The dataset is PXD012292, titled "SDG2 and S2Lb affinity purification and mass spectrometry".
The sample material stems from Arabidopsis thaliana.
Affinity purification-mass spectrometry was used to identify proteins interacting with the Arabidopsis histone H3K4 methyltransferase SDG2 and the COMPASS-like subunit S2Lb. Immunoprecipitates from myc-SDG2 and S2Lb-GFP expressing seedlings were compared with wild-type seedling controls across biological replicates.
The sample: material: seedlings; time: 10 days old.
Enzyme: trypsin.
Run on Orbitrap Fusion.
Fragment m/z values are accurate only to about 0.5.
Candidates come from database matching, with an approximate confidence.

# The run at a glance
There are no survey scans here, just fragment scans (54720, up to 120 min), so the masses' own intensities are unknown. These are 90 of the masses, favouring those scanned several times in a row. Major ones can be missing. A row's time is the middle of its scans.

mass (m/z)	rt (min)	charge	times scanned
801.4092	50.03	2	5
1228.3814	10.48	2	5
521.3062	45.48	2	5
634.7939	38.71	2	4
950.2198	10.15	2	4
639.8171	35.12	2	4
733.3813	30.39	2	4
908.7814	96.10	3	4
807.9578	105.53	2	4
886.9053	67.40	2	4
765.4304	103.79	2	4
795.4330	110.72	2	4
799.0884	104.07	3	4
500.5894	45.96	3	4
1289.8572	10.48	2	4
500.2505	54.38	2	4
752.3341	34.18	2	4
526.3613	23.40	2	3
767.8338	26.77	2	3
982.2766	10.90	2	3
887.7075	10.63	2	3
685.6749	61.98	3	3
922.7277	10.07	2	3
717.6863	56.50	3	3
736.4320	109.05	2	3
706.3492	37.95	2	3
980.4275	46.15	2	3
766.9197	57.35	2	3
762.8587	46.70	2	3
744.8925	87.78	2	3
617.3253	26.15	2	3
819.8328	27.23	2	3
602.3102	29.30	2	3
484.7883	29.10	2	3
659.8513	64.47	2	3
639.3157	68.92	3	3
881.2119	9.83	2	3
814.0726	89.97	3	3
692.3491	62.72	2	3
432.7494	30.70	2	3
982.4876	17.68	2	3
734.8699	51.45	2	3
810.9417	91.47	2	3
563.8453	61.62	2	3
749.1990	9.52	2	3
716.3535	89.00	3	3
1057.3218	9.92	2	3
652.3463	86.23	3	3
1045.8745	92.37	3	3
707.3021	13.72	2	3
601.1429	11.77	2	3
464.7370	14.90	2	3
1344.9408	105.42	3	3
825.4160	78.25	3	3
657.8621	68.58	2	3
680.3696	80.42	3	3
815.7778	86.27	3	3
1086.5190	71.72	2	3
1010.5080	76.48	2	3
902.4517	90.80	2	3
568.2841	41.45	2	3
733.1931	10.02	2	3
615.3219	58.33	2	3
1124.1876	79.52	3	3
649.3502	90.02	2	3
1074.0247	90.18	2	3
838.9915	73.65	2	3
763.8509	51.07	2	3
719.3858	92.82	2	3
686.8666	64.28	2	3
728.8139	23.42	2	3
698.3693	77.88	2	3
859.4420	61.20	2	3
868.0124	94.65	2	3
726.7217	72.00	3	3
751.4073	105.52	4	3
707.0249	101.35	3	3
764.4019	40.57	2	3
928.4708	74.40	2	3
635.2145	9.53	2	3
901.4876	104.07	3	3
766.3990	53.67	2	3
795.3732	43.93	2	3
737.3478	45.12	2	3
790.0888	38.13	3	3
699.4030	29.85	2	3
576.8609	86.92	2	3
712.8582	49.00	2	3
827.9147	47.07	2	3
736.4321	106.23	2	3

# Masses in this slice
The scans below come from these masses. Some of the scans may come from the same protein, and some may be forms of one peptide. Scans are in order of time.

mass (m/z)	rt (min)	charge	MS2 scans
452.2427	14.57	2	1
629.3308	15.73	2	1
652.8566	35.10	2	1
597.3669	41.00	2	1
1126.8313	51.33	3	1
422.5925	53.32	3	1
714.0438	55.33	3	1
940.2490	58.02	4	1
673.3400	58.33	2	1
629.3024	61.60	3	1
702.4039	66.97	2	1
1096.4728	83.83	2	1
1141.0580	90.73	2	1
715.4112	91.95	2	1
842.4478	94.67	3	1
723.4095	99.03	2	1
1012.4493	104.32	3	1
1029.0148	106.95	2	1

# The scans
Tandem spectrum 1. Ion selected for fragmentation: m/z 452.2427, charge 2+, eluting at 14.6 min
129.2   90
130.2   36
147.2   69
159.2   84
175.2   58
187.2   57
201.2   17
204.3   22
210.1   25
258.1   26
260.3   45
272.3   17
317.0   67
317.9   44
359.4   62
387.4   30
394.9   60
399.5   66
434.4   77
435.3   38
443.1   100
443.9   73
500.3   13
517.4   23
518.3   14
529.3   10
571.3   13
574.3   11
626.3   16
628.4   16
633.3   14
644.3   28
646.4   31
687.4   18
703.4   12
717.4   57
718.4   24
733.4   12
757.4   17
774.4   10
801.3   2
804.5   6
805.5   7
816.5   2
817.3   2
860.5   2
Best match: DAAEKELK
Confidence in the match: probable
Next best: none found
Protein: Glyceraldehyde-3-phosphate dehydrogenase GAPA2, chloroplastic (GAPA2, Q9LPW0)
Labelled peaks: 129.2 -> y1-H2O, 147.2 -> y1, 159.2 -> a2, 187.2 -> b2, 258.1 -> b3, 260.3 -> y2, 359.4 -> y6(2+), 394.9 -> y7(2+), 443.1 -> precursor-H2O(2+), 500.3 -> y4-NH3, 517.4 -> y4, 626.3 -> b6-H2O, 628.4 -> y5-H2O, 644.3 -> b6, 646.4 -> y5, 717.4 -> y6, 718.4 -> y6 iso1, 757.4 -> b7

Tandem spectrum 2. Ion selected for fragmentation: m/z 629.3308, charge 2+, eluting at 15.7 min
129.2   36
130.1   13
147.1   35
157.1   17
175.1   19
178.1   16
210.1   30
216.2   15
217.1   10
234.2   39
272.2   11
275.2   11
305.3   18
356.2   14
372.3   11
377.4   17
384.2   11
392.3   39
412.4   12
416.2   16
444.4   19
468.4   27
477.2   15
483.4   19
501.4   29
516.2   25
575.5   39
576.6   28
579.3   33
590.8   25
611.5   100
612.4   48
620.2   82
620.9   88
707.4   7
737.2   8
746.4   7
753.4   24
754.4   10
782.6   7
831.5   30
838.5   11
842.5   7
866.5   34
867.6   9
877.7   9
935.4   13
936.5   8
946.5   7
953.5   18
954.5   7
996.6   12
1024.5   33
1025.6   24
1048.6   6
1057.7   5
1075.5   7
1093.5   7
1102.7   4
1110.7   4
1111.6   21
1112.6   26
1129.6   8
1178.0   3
Best match: RAQGPDGAISASK
Confidence in the match: confident
Next best: none found
Protein: Nicotinate phosphoribosyltransferase 2 (NAPRT2, Q84WV8) (or a close relative)
Labelled peaks: 129.2 -> a1, 147.1 -> y1, 210.1 -> b2-H2O, 216.2 -> y2-H2O, 234.2 -> y2, 305.3 -> y3, 356.2 -> b3, 377.4 -> b8(2+), 392.3 -> y4, 620.2 -> precursor-H2O(2+), 753.4 -> b8, 754.4 -> b8 iso1, 838.5 -> a9, 866.5 -> b9, 867.6 -> b9 iso1, 935.4 -> b10-H2O, 953.5 -> b10, 954.5 -> b10 iso1, 1024.5 -> b11, 1025.6 -> b11 iso1, 1093.5 -> b12-H2O, 1111.6 -> b12

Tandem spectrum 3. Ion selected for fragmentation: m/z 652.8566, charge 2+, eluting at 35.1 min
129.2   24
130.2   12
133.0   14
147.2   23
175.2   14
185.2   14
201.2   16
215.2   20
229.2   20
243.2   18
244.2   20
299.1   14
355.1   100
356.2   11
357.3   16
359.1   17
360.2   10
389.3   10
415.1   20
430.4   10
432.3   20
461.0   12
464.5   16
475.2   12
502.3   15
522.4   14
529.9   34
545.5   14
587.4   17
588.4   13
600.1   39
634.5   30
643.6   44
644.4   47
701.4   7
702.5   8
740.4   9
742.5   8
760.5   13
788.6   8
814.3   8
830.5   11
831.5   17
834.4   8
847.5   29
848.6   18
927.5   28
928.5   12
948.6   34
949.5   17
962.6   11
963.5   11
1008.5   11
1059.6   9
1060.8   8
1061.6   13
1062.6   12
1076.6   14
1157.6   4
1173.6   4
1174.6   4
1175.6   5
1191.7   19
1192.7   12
Best match: IDQTSNTLTLAK
Confidence in the match: confident
Next best: none found
Protein: non-specific serine/threonine protein kinase (At1g66940, A0A1P8AVN7)
Labelled peaks: 129.2 -> y1-H2O, 147.2 -> y1, 201.2 -> a2 or y2-NH3, 229.2 -> b2, 357.3 -> b3, 432.3 -> y4, 529.9 -> y10-H2O(2+), 545.5 -> y5, 643.6 -> precursor-H2O(2+), 742.5 -> y7-H2O or b7-H2O, 760.5 -> y7, 830.5 -> y8-NH3, 847.5 -> y8, 848.6 -> y8 iso1, 948.6 -> y9, 949.5 -> y9 iso1, 1059.6 -> y10-NH3 or a10, 1076.6 -> y10, 1173.6 -> y11-H2O, 1174.6 -> y11-NH3, 1191.7 -> y11, 1192.7 -> y11 iso1

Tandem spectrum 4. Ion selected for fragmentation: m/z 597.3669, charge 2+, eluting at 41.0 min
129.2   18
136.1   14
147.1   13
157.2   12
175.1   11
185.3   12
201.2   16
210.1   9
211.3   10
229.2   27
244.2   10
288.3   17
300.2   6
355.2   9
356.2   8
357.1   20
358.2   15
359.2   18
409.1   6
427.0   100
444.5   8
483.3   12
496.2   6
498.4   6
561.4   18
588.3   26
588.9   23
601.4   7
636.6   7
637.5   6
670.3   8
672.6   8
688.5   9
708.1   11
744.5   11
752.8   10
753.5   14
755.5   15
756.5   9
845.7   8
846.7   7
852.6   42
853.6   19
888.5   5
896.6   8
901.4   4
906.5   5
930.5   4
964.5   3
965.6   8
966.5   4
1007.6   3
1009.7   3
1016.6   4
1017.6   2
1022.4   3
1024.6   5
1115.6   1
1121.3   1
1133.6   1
Best match: EVLPPLKEIR
Confidence in the match: confident
Next best: none found
Protein: Nicotinate phosphoribosyltransferase 2 (NAPRT2, Q84WV8)
Labelled peaks: 157.2 -> y1-H2O, 175.1 -> y1, 201.2 -> a2, 229.2 -> b2, 288.3 -> y2, 427.0 -> y7(2+), 483.3 -> y8(2+), 588.3 -> precursor-H2O(2+), 755.5 -> y6, 756.5 -> y6 iso1, 852.6 -> y7, 853.6 -> y7 iso1, 888.5 -> b8-H2O, 906.5 -> b8, 965.6 -> y8, 966.5 -> y8 iso1

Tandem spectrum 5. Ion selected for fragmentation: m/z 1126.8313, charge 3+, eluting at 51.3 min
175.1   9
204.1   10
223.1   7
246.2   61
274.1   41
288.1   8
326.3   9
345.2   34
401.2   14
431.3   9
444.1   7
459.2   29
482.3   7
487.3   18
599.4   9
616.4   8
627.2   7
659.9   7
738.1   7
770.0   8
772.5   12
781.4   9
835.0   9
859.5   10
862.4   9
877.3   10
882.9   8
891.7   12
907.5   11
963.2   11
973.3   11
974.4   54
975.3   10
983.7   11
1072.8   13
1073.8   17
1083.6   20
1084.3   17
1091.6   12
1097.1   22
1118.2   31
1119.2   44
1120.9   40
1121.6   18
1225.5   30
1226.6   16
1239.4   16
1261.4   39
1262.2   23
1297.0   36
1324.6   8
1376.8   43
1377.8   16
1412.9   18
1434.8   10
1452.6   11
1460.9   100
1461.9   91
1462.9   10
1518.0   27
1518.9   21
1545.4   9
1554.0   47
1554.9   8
Best match: C(cam)IANPAC(cam)AANVAC(cam)LQTC(cam)NNRPDETEC(cam)QIK
Confidence in the match: probable
Next best: none found
Protein: Violaxanthin de-epoxidase, chloroplastic (VDE1, Q39249)
Labelled peaks: 246.2 -> a2, 274.1 -> b2, 345.2 -> b3, 431.3 -> a4, 459.2 -> b4, 599.4 -> a6, 627.2 -> b6, 882.9 -> y14(2+), 907.5 -> y7, 974.4 -> y25(3+), 1073.8 -> y28(3+), 1083.6 -> y17(2+), 1119.2 -> y18(2+), 1120.9 -> precursor-H2O(3+), 1225.5 -> y20(2+), 1261.4 -> y21(2+), 1297.0 -> y22(2+), 1376.8 -> y23(2+), 1460.9 -> y25(2+), 1518.0 -> y26(2+)

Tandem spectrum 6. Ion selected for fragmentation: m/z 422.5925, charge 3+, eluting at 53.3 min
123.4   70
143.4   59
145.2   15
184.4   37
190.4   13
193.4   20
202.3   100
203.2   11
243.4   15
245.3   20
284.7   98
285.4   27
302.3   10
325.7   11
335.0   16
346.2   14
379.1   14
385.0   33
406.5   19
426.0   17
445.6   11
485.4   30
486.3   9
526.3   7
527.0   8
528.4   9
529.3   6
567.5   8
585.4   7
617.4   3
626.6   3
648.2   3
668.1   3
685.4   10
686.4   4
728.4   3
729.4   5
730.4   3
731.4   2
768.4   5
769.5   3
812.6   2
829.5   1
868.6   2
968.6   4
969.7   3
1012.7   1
Best match: IPRMRNLLPR
Confidence in the match: probable
Next best: none found
Protein: Putative nuM1 protein (At1g48920, Q94AK7)
Labelled peaks: 184.4 -> b3(2+), 193.4 -> y3(2+), 385.0 -> y6(2+) or b6(2+), 528.4 -> y8(2+)

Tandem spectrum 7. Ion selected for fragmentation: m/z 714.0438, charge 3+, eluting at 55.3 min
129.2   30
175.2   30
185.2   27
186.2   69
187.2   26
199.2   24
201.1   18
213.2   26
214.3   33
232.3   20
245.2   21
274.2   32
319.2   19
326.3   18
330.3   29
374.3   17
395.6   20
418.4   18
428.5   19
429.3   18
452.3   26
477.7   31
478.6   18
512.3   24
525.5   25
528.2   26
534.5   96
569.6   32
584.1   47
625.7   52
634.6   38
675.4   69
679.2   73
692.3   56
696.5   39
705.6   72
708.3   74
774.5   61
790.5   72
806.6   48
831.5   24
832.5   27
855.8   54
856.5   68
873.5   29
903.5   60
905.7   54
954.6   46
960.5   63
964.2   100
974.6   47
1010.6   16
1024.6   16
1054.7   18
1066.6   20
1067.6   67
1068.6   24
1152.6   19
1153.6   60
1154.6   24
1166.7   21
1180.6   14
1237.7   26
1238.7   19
Best match: LMLAH(ox)AASAQGISVVEQVSGR
Confidence in the match: possible
Next best: none found
Protein: Dihydrolipoyl dehydrogenase 1, chloroplastic (LPD1, A8MS68), if the peptide is right
Labelled peaks: 175.2 -> y1, 214.3 -> y2-H2O, 232.3 -> y2, 245.2 -> b2, 319.2 -> y3, 330.3 -> a3, 418.4 -> y4, 525.5 -> b11-H2O(2+), 534.5 -> b11(2+), 634.6 -> b13(2+), 675.4 -> y6, 708.3 -> precursor-H2O(3+), 774.5 -> y7, 856.5 -> y17(2+), 873.5 -> y8, 960.5 -> y9, 1010.6 -> b10, 1067.6 -> b11, 1068.6 -> b11 iso1, 1180.6 -> b12

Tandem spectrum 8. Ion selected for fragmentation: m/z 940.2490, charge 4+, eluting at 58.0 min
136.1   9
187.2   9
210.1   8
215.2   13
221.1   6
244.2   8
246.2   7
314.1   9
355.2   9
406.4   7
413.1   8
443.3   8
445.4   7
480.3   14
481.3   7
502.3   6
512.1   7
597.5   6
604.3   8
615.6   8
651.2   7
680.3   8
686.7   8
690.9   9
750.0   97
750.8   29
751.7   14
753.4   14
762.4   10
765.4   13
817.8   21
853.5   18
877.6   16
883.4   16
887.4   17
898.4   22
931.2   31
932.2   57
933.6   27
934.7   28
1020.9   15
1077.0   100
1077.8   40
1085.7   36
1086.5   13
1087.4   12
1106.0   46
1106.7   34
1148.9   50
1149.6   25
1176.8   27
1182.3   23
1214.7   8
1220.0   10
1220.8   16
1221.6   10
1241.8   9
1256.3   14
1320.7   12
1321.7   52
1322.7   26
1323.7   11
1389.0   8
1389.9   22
Best match: VDVESPAVLAPAKEPTPAPVEVADEKIHNPPPVESK isolated at M+1
Confidence in the match: likely
Next best: none found
Protein: Remorin (DBP, O80837), if the peptide is right
Labelled peaks: 187.2 -> a2, 215.2 -> b2, 314.1 -> b3, 443.3 -> b4, 445.4 -> y4-NH3, 502.3 -> a5, 512.1 -> b5-H2O, 680.3 -> b7-H2O or y19-H2O(3+), 753.4 -> y7, 887.4 -> b18(2+), 1020.9 -> y29(3+), 1077.0 -> y20(2+) or y31(3+), 1106.0 -> y32(3+), 1148.9 -> y33(3+), 1149.6 -> b12, 1220.0 -> y35(3+), 1320.7 -> b26(2+), 1389.0 -> y26(2+)

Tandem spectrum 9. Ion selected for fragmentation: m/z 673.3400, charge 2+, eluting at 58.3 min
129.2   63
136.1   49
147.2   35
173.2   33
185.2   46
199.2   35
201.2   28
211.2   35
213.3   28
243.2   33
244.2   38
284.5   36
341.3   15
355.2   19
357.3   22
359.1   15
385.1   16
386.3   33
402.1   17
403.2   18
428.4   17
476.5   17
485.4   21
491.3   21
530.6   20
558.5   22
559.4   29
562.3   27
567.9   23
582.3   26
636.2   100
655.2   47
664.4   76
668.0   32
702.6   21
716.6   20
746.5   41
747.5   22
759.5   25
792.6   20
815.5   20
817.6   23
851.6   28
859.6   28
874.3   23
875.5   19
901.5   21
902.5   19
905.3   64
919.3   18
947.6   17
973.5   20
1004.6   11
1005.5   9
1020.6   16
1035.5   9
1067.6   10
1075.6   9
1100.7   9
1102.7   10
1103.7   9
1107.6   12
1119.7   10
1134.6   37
Best match: ENENLALAWASK
Confidence in the match: likely
Next best: none found
Protein: a variant or close relative of Uncharacterized protein At5g49945 (At5g49945, Q94CC0), if the peptide is right
Labelled peaks: 129.2 -> y1-H2O, 147.2 -> y1, 244.2 -> b2, 355.2 -> b3-H2O, 491.3 -> y4, 562.3 -> y5, 582.3 -> b5-H2O, 664.4 -> precursor-H2O(2+), 746.5 -> y7, 747.5 -> y7 iso1, 859.6 -> y8, 973.5 -> y9, 1102.7 -> y10, 1103.7 -> y10 iso1

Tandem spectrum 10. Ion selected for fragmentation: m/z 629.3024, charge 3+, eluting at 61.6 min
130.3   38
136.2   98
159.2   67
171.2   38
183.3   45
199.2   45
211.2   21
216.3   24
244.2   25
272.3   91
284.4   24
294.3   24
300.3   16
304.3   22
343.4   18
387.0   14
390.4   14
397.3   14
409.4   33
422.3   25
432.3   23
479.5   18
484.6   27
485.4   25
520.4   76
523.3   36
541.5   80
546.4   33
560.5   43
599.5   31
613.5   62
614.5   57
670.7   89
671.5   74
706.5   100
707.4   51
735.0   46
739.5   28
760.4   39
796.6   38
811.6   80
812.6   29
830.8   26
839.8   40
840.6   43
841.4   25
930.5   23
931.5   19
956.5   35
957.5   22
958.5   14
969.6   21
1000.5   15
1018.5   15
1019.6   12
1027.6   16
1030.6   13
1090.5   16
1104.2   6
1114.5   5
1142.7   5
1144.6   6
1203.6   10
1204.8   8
Best match: RFFYASSAC(cam)IYPEFK
Confidence in the match: confident
Next best: none found
Protein: GDP-mannose 3,5-epimerase (At5g28840, Q93VR3)
Labelled peaks: 136.2 -> imm Y, 294.3 -> y2, 304.3 -> b2, 343.4 -> b5(2+), 387.0 -> b6(2+), 520.4 -> y4, 796.6 -> y6, 930.5 -> b8, 956.5 -> y7, 957.5 -> y7 iso1, 1027.6 -> y8, 1090.5 -> b9, 1114.5 -> y9, 1203.6 -> b10

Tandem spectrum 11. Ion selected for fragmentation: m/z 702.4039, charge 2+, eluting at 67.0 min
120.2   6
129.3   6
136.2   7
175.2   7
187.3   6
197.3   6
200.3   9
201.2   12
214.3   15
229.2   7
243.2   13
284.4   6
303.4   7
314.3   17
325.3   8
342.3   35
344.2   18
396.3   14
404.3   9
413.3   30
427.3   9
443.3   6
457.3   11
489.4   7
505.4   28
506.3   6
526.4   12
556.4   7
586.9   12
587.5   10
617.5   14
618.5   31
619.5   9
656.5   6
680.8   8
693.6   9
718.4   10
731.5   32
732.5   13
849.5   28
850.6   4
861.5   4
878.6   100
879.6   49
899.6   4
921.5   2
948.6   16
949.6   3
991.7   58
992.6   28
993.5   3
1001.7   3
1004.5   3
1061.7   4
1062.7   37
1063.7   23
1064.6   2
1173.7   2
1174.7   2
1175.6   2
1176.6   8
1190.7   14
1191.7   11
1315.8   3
Best match: VNQAIFLLTTGAR
Confidence in the match: possible
Next best: VNQAIFLITTGAR [possible]
I/L variants: identical fragment masses.
Protein: Small ribosomal subunit protein uS7z (RPS5A, Q9ZUT9) (or a close relative)
Labelled peaks under the best match: 120.2 -> imm F, 175.2 -> y1, 197.3 -> b2-NH3, 214.3 -> b2, 229.2 -> y2-NH3, 303.4 -> y3, 314.3 -> a3, 325.3 -> b3-NH3, 342.3 -> b3, 396.3 -> b4-NH3, 404.3 -> y4, 413.3 -> b4, 505.4 -> y5, 506.3 -> y5 iso1, 526.4 -> b5, 618.5 -> y6, 619.5 -> y6 iso1, 656.5 -> b6-NH3, 693.6 -> precursor-H2O(2+), 731.5 -> y7, 732.5 -> y7 iso1, 861.5 -> y8-NH3, 878.6 -> y8, 879.6 -> y8 iso1, 899.6 -> b8, 991.7 -> y9, 992.6 -> y9 iso1, 1062.7 -> y10, 1063.7 -> y10 iso1, 1173.7 -> y11-NH3, 1174.7 -> y11-NH3 iso1, 1190.7 -> y11, 1191.7 -> y11 iso1

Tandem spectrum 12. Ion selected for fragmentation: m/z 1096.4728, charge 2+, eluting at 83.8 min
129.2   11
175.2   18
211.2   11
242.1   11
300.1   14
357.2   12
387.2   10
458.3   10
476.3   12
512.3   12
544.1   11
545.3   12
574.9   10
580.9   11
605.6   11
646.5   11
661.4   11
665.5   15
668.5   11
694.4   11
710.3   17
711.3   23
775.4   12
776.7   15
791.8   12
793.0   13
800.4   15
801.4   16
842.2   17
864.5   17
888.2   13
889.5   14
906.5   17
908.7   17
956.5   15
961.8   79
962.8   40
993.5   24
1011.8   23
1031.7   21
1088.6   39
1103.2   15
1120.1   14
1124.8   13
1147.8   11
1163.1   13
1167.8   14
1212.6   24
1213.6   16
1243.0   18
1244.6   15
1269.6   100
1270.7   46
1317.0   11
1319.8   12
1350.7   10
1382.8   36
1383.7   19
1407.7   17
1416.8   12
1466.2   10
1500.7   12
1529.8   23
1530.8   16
Best match: no reliable match

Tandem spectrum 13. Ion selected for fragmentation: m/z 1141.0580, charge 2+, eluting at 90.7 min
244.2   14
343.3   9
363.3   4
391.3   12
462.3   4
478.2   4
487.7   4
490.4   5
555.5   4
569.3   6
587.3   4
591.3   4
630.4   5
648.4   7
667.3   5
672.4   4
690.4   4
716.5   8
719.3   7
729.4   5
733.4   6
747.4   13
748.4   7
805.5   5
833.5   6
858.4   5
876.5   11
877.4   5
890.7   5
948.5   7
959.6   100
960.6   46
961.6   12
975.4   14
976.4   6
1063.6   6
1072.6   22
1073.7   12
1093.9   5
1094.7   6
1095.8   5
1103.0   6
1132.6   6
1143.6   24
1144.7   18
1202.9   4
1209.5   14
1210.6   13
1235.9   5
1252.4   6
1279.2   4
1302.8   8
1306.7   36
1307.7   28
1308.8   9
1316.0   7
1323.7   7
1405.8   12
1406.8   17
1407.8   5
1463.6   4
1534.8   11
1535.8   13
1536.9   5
Best match: GLDC(cam)SDVEVYAIPEGSVVFPK
Confidence in the match: confident
Next best: none found
Protein: Nicotinate phosphoribosyltransferase 2 (NAPRT2, Q84WV8)
Labelled peaks: 244.2 -> y2, 391.3 -> y3, 490.4 -> y4, 630.4 -> b6-H2O, 648.4 -> b6, 716.5 -> y7-NH3, 719.3 -> a7, 729.4 -> b7-H2O, 733.4 -> y7, 747.4 -> b7, 748.4 -> b7 iso1, 858.4 -> b8-H2O, 876.5 -> b8, 877.4 -> b8 iso1, 959.6 -> y9, 960.6 -> y9 iso1, 975.4 -> b9, 976.4 -> b9 iso1, 1072.6 -> y10, 1073.7 -> y10 iso1, 1143.6 -> y11, 1144.7 -> y11 iso1, 1209.5 -> b11, 1210.6 -> b11 iso1, 1306.7 -> y12, 1307.7 -> y12 iso1, 1405.8 -> y13, 1534.8 -> y14

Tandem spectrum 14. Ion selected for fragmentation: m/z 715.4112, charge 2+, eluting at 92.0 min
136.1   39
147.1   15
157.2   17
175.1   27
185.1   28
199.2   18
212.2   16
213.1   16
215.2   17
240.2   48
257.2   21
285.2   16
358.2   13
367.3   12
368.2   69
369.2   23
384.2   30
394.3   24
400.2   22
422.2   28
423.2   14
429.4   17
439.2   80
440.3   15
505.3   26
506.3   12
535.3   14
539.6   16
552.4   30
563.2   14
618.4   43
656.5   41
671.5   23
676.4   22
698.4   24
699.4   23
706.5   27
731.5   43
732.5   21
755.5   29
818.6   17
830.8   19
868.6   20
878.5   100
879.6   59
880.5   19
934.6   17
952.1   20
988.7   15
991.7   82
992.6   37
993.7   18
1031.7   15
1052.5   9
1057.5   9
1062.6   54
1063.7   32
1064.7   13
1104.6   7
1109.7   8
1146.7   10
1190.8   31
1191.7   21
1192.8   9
Best match: (+26)-VNQAIFLLTTGAR
Confidence in the match: possible
Next best: (+26)-VNQAIFLITTGAR [possible]
I/L variants: identical fragment masses.
Protein: Small ribosomal subunit protein uS7z (RPS5A, Q9ZUT9) (or a close relative)
Labelled peaks under the best match: 157.2 -> y1-H2O, 175.1 -> y1, 212.2 -> a2, 240.2 -> b2, 285.2 -> y3-H2O, 368.2 -> b3, 369.2 -> b3 iso1, 422.2 -> b4-NH3, 439.2 -> b4, 440.3 -> b4 iso1, 505.3 -> y5, 535.3 -> b5-NH3, 552.4 -> b5, 618.4 -> y6, 706.5 -> precursor-H2O(2+), 731.5 -> y7, 732.5 -> y7 iso1, 878.5 -> y8, 879.6 -> y8 iso1, 991.7 -> y9, 992.6 -> y9 iso1, 1062.6 -> y10, 1063.7 -> y10 iso1, 1109.7 -> b10-H2O, 1190.8 -> y11, 1191.7 -> y11 iso1

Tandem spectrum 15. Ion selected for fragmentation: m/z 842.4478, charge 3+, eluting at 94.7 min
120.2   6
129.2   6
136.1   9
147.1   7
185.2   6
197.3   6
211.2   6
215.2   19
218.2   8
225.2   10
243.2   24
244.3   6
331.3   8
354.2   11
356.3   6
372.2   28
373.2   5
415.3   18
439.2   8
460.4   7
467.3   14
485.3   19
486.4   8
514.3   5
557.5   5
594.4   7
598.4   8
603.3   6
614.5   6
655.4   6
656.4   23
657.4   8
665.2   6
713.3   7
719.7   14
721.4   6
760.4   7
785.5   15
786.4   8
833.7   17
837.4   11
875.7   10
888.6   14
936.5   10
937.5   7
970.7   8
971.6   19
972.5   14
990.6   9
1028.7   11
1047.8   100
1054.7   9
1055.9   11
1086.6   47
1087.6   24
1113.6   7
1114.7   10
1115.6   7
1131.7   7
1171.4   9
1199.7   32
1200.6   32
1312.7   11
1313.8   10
Best match: KQDLQGFSIPVILVENSGRC(cam)HK
Confidence in the match: probable
Next best: none found
Protein: Translocase of chloroplast 34, chloroplastic (TOC34, Q38906)
Labelled peaks: 120.2 -> imm F, 147.1 -> y1, 243.2 -> b4(2+), 354.2 -> b3-H2O, 372.2 -> b3, 373.2 -> b3 iso1, 467.3 -> b4-H2O, 485.3 -> b4, 486.4 -> b4 iso1, 598.4 -> b11-H2O(2+), 1086.6 -> y9, 1087.6 -> y9 iso1, 1114.7 -> b10, 1115.6 -> b10 iso1, 1199.7 -> y10, 1312.7 -> y11, 1313.8 -> y11 iso1

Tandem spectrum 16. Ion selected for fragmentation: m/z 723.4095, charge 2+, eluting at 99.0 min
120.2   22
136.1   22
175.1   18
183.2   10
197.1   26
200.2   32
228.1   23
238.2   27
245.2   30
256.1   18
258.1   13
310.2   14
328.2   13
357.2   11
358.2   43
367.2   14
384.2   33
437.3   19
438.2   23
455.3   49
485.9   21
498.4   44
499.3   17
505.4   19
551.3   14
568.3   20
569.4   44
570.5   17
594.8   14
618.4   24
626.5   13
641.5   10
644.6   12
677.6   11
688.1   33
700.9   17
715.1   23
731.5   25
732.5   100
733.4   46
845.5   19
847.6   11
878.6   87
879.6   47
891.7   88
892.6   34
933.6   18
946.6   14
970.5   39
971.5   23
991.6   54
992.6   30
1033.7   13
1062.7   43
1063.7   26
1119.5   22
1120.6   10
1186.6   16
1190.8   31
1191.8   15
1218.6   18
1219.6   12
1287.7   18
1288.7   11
Best match: (ac)-VNQAIFLLTTGAR
Confidence in the match: possible
Next best: (ac)-VNQAIFLITTGAR [possible]
I/L variants: identical fragment masses.
Protein: Small ribosomal subunit protein uS7z (RPS5A, Q9ZUT9) (or a close relative), if the peptide is right
Labelled peaks under the best match: 120.2 -> imm F, 175.1 -> y1, 228.1 -> a2, 238.2 -> b2-H2O, 256.1 -> b2, 367.2 -> b3-NH3, 384.2 -> b3, 437.3 -> b4-H2O, 438.2 -> b4-NH3, 455.3 -> b4, 505.4 -> y5, 551.3 -> b5-NH3, 568.3 -> b5, 618.4 -> y6, 731.5 -> y7, 878.6 -> y8, 879.6 -> y8 iso1, 991.6 -> y9, 992.6 -> y9 iso1, 1062.7 -> y10, 1063.7 -> y10 iso1, 1190.8 -> y11, 1191.8 -> y11 iso1

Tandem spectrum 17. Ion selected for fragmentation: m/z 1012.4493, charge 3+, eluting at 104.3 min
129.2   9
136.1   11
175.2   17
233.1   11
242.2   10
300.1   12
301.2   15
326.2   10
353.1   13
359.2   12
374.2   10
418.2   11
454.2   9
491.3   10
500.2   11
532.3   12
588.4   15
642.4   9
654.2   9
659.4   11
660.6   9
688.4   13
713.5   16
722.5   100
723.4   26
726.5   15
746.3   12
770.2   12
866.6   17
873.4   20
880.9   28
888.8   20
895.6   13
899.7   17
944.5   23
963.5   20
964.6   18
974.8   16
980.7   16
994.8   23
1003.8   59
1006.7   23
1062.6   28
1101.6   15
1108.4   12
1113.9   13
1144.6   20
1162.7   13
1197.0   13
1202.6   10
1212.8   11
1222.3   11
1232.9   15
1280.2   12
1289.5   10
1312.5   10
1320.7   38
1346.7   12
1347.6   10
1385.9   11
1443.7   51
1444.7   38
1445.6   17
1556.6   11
Best match: LTDEEIDFVQEC(cam)LPGSEEAFC(cam)DYLR
Confidence in the match: confident
Next best: none found
Protein: Nicotinate phosphoribosyltransferase 2 (NAPRT2, Q84WV8)
Labelled peaks: 136.1 -> imm Y, 175.2 -> y1, 588.4 -> b5, 713.5 -> y12-H2O(2+), 722.5 -> y12(2+), 726.5 -> y5, 873.4 -> y6, 944.5 -> y7, 963.5 -> b8, 1006.7 -> precursor-H2O(3+), 1062.6 -> b9, 1101.6 -> y18-H2O(2+), 1202.6 -> y9, 1280.2 -> y21-H2O(2+), 1289.5 -> y10 or y21(2+), 1346.7 -> y11, 1347.6 -> y11 iso1, 1443.7 -> y12, 1444.7 -> y12 iso1, 1556.6 -> y13

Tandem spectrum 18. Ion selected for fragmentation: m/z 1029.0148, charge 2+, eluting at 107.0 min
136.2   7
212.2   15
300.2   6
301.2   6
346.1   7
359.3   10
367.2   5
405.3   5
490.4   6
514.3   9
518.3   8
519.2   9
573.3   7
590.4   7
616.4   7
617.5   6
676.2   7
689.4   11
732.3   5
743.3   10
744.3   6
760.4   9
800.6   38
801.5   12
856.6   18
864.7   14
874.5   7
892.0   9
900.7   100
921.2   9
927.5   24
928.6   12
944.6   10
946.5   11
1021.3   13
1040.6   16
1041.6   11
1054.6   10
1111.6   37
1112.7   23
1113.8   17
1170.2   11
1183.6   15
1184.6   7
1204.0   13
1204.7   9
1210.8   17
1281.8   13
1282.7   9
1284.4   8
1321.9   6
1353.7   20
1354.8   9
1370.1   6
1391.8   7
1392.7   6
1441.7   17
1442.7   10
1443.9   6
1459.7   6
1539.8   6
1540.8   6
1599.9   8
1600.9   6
Best match: SGIPNFC(cam)AVALALNDFGYK
Confidence in the match: confident
Next best: none found
Protein: Nicotinate phosphoribosyltransferase 2 (NAPRT2, Q84WV8)
Labelled peaks: 136.2 -> imm Y, 367.2 -> y3, 514.3 -> y4, 616.4 -> b6, 743.3 -> y6, 744.3 -> y6 iso1, 856.6 -> y7, 900.7 -> y16(2+), 927.5 -> y8, 928.6 -> y8 iso1, 946.5 -> b9, 1040.6 -> y9, 1041.6 -> y9 iso1, 1111.6 -> y10, 1112.7 -> y10 iso1, 1183.6 -> b12-H2O, 1210.8 -> y11, 1281.8 -> y12, 1282.7 -> y12 iso1, 1441.7 -> y13, 1442.7 -> y13 iso1

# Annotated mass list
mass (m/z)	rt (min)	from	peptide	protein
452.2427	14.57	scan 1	DAAEKELK	GAPA2
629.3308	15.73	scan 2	RAQGPDGAISASK	NAPRT2 (or a close relative)
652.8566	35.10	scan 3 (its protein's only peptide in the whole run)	IDQTSNTLTLAK	non-specific serine/threonine protein kinase (A0A1P8AVN7) (rests on one peptide)
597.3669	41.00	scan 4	EVLPPLKEIR	NAPRT2
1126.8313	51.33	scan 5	C(cam)IANPAC(cam)AANVAC(cam)LQTC(cam)NNRPDETEC(cam)QIK	VDE1
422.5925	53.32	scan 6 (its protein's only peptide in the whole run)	IPRMRNLLPR	Putative nuM1 protein (Q94AK7) (rests on one peptide)
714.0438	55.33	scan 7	LMLAH(ox)AASAQGISVVEQVSGR (only a guess)	LPD1, if the peptide is right
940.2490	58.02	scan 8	VDVESPAVLAPAKEPTPAPVEVADEKIHNPPPVESK isolated at M+1 (uncertain)	DBP, if the peptide is right
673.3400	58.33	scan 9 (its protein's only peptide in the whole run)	ENENLALAWASK (uncertain)	a variant or close relative of At5g49945, if the peptide is right (rests on one peptide)
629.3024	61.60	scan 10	RFFYASSAC(cam)IYPEFK	At5g28840
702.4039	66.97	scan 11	VNQAIFLLTTGAR (I or L uncertain)	RPS5A (or a close relative)
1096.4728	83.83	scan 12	unknown	-
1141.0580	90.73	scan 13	GLDC(cam)SDVEVYAIPEGSVVFPK	NAPRT2
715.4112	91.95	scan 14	(+26)-VNQAIFLLTTGAR (I or L uncertain)	RPS5A (or a close relative)
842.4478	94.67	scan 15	KQDLQGFSIPVILVENSGRC(cam)HK	TOC34
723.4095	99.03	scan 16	(ac)-VNQAIFLLTTGAR (only a guess)	RPS5A (or a close relative), if the peptide is right
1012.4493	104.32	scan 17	LTDEEIDFVQEC(cam)LPGSEEAFC(cam)DYLR	NAPRT2
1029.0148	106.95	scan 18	SGIPNFC(cam)AVALALNDFGYK	NAPRT2

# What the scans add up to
- Scans 2, 4, 13, 17 and 18: 5 peptides of Nicotinate phosphoribosyltransferase 2 (NAPRT2, Q84WV8). These scans cover residues 82-127, 181-193, 306-324 and 499-508 of its 557 residues. 1 of the peptides could also come from a close relative.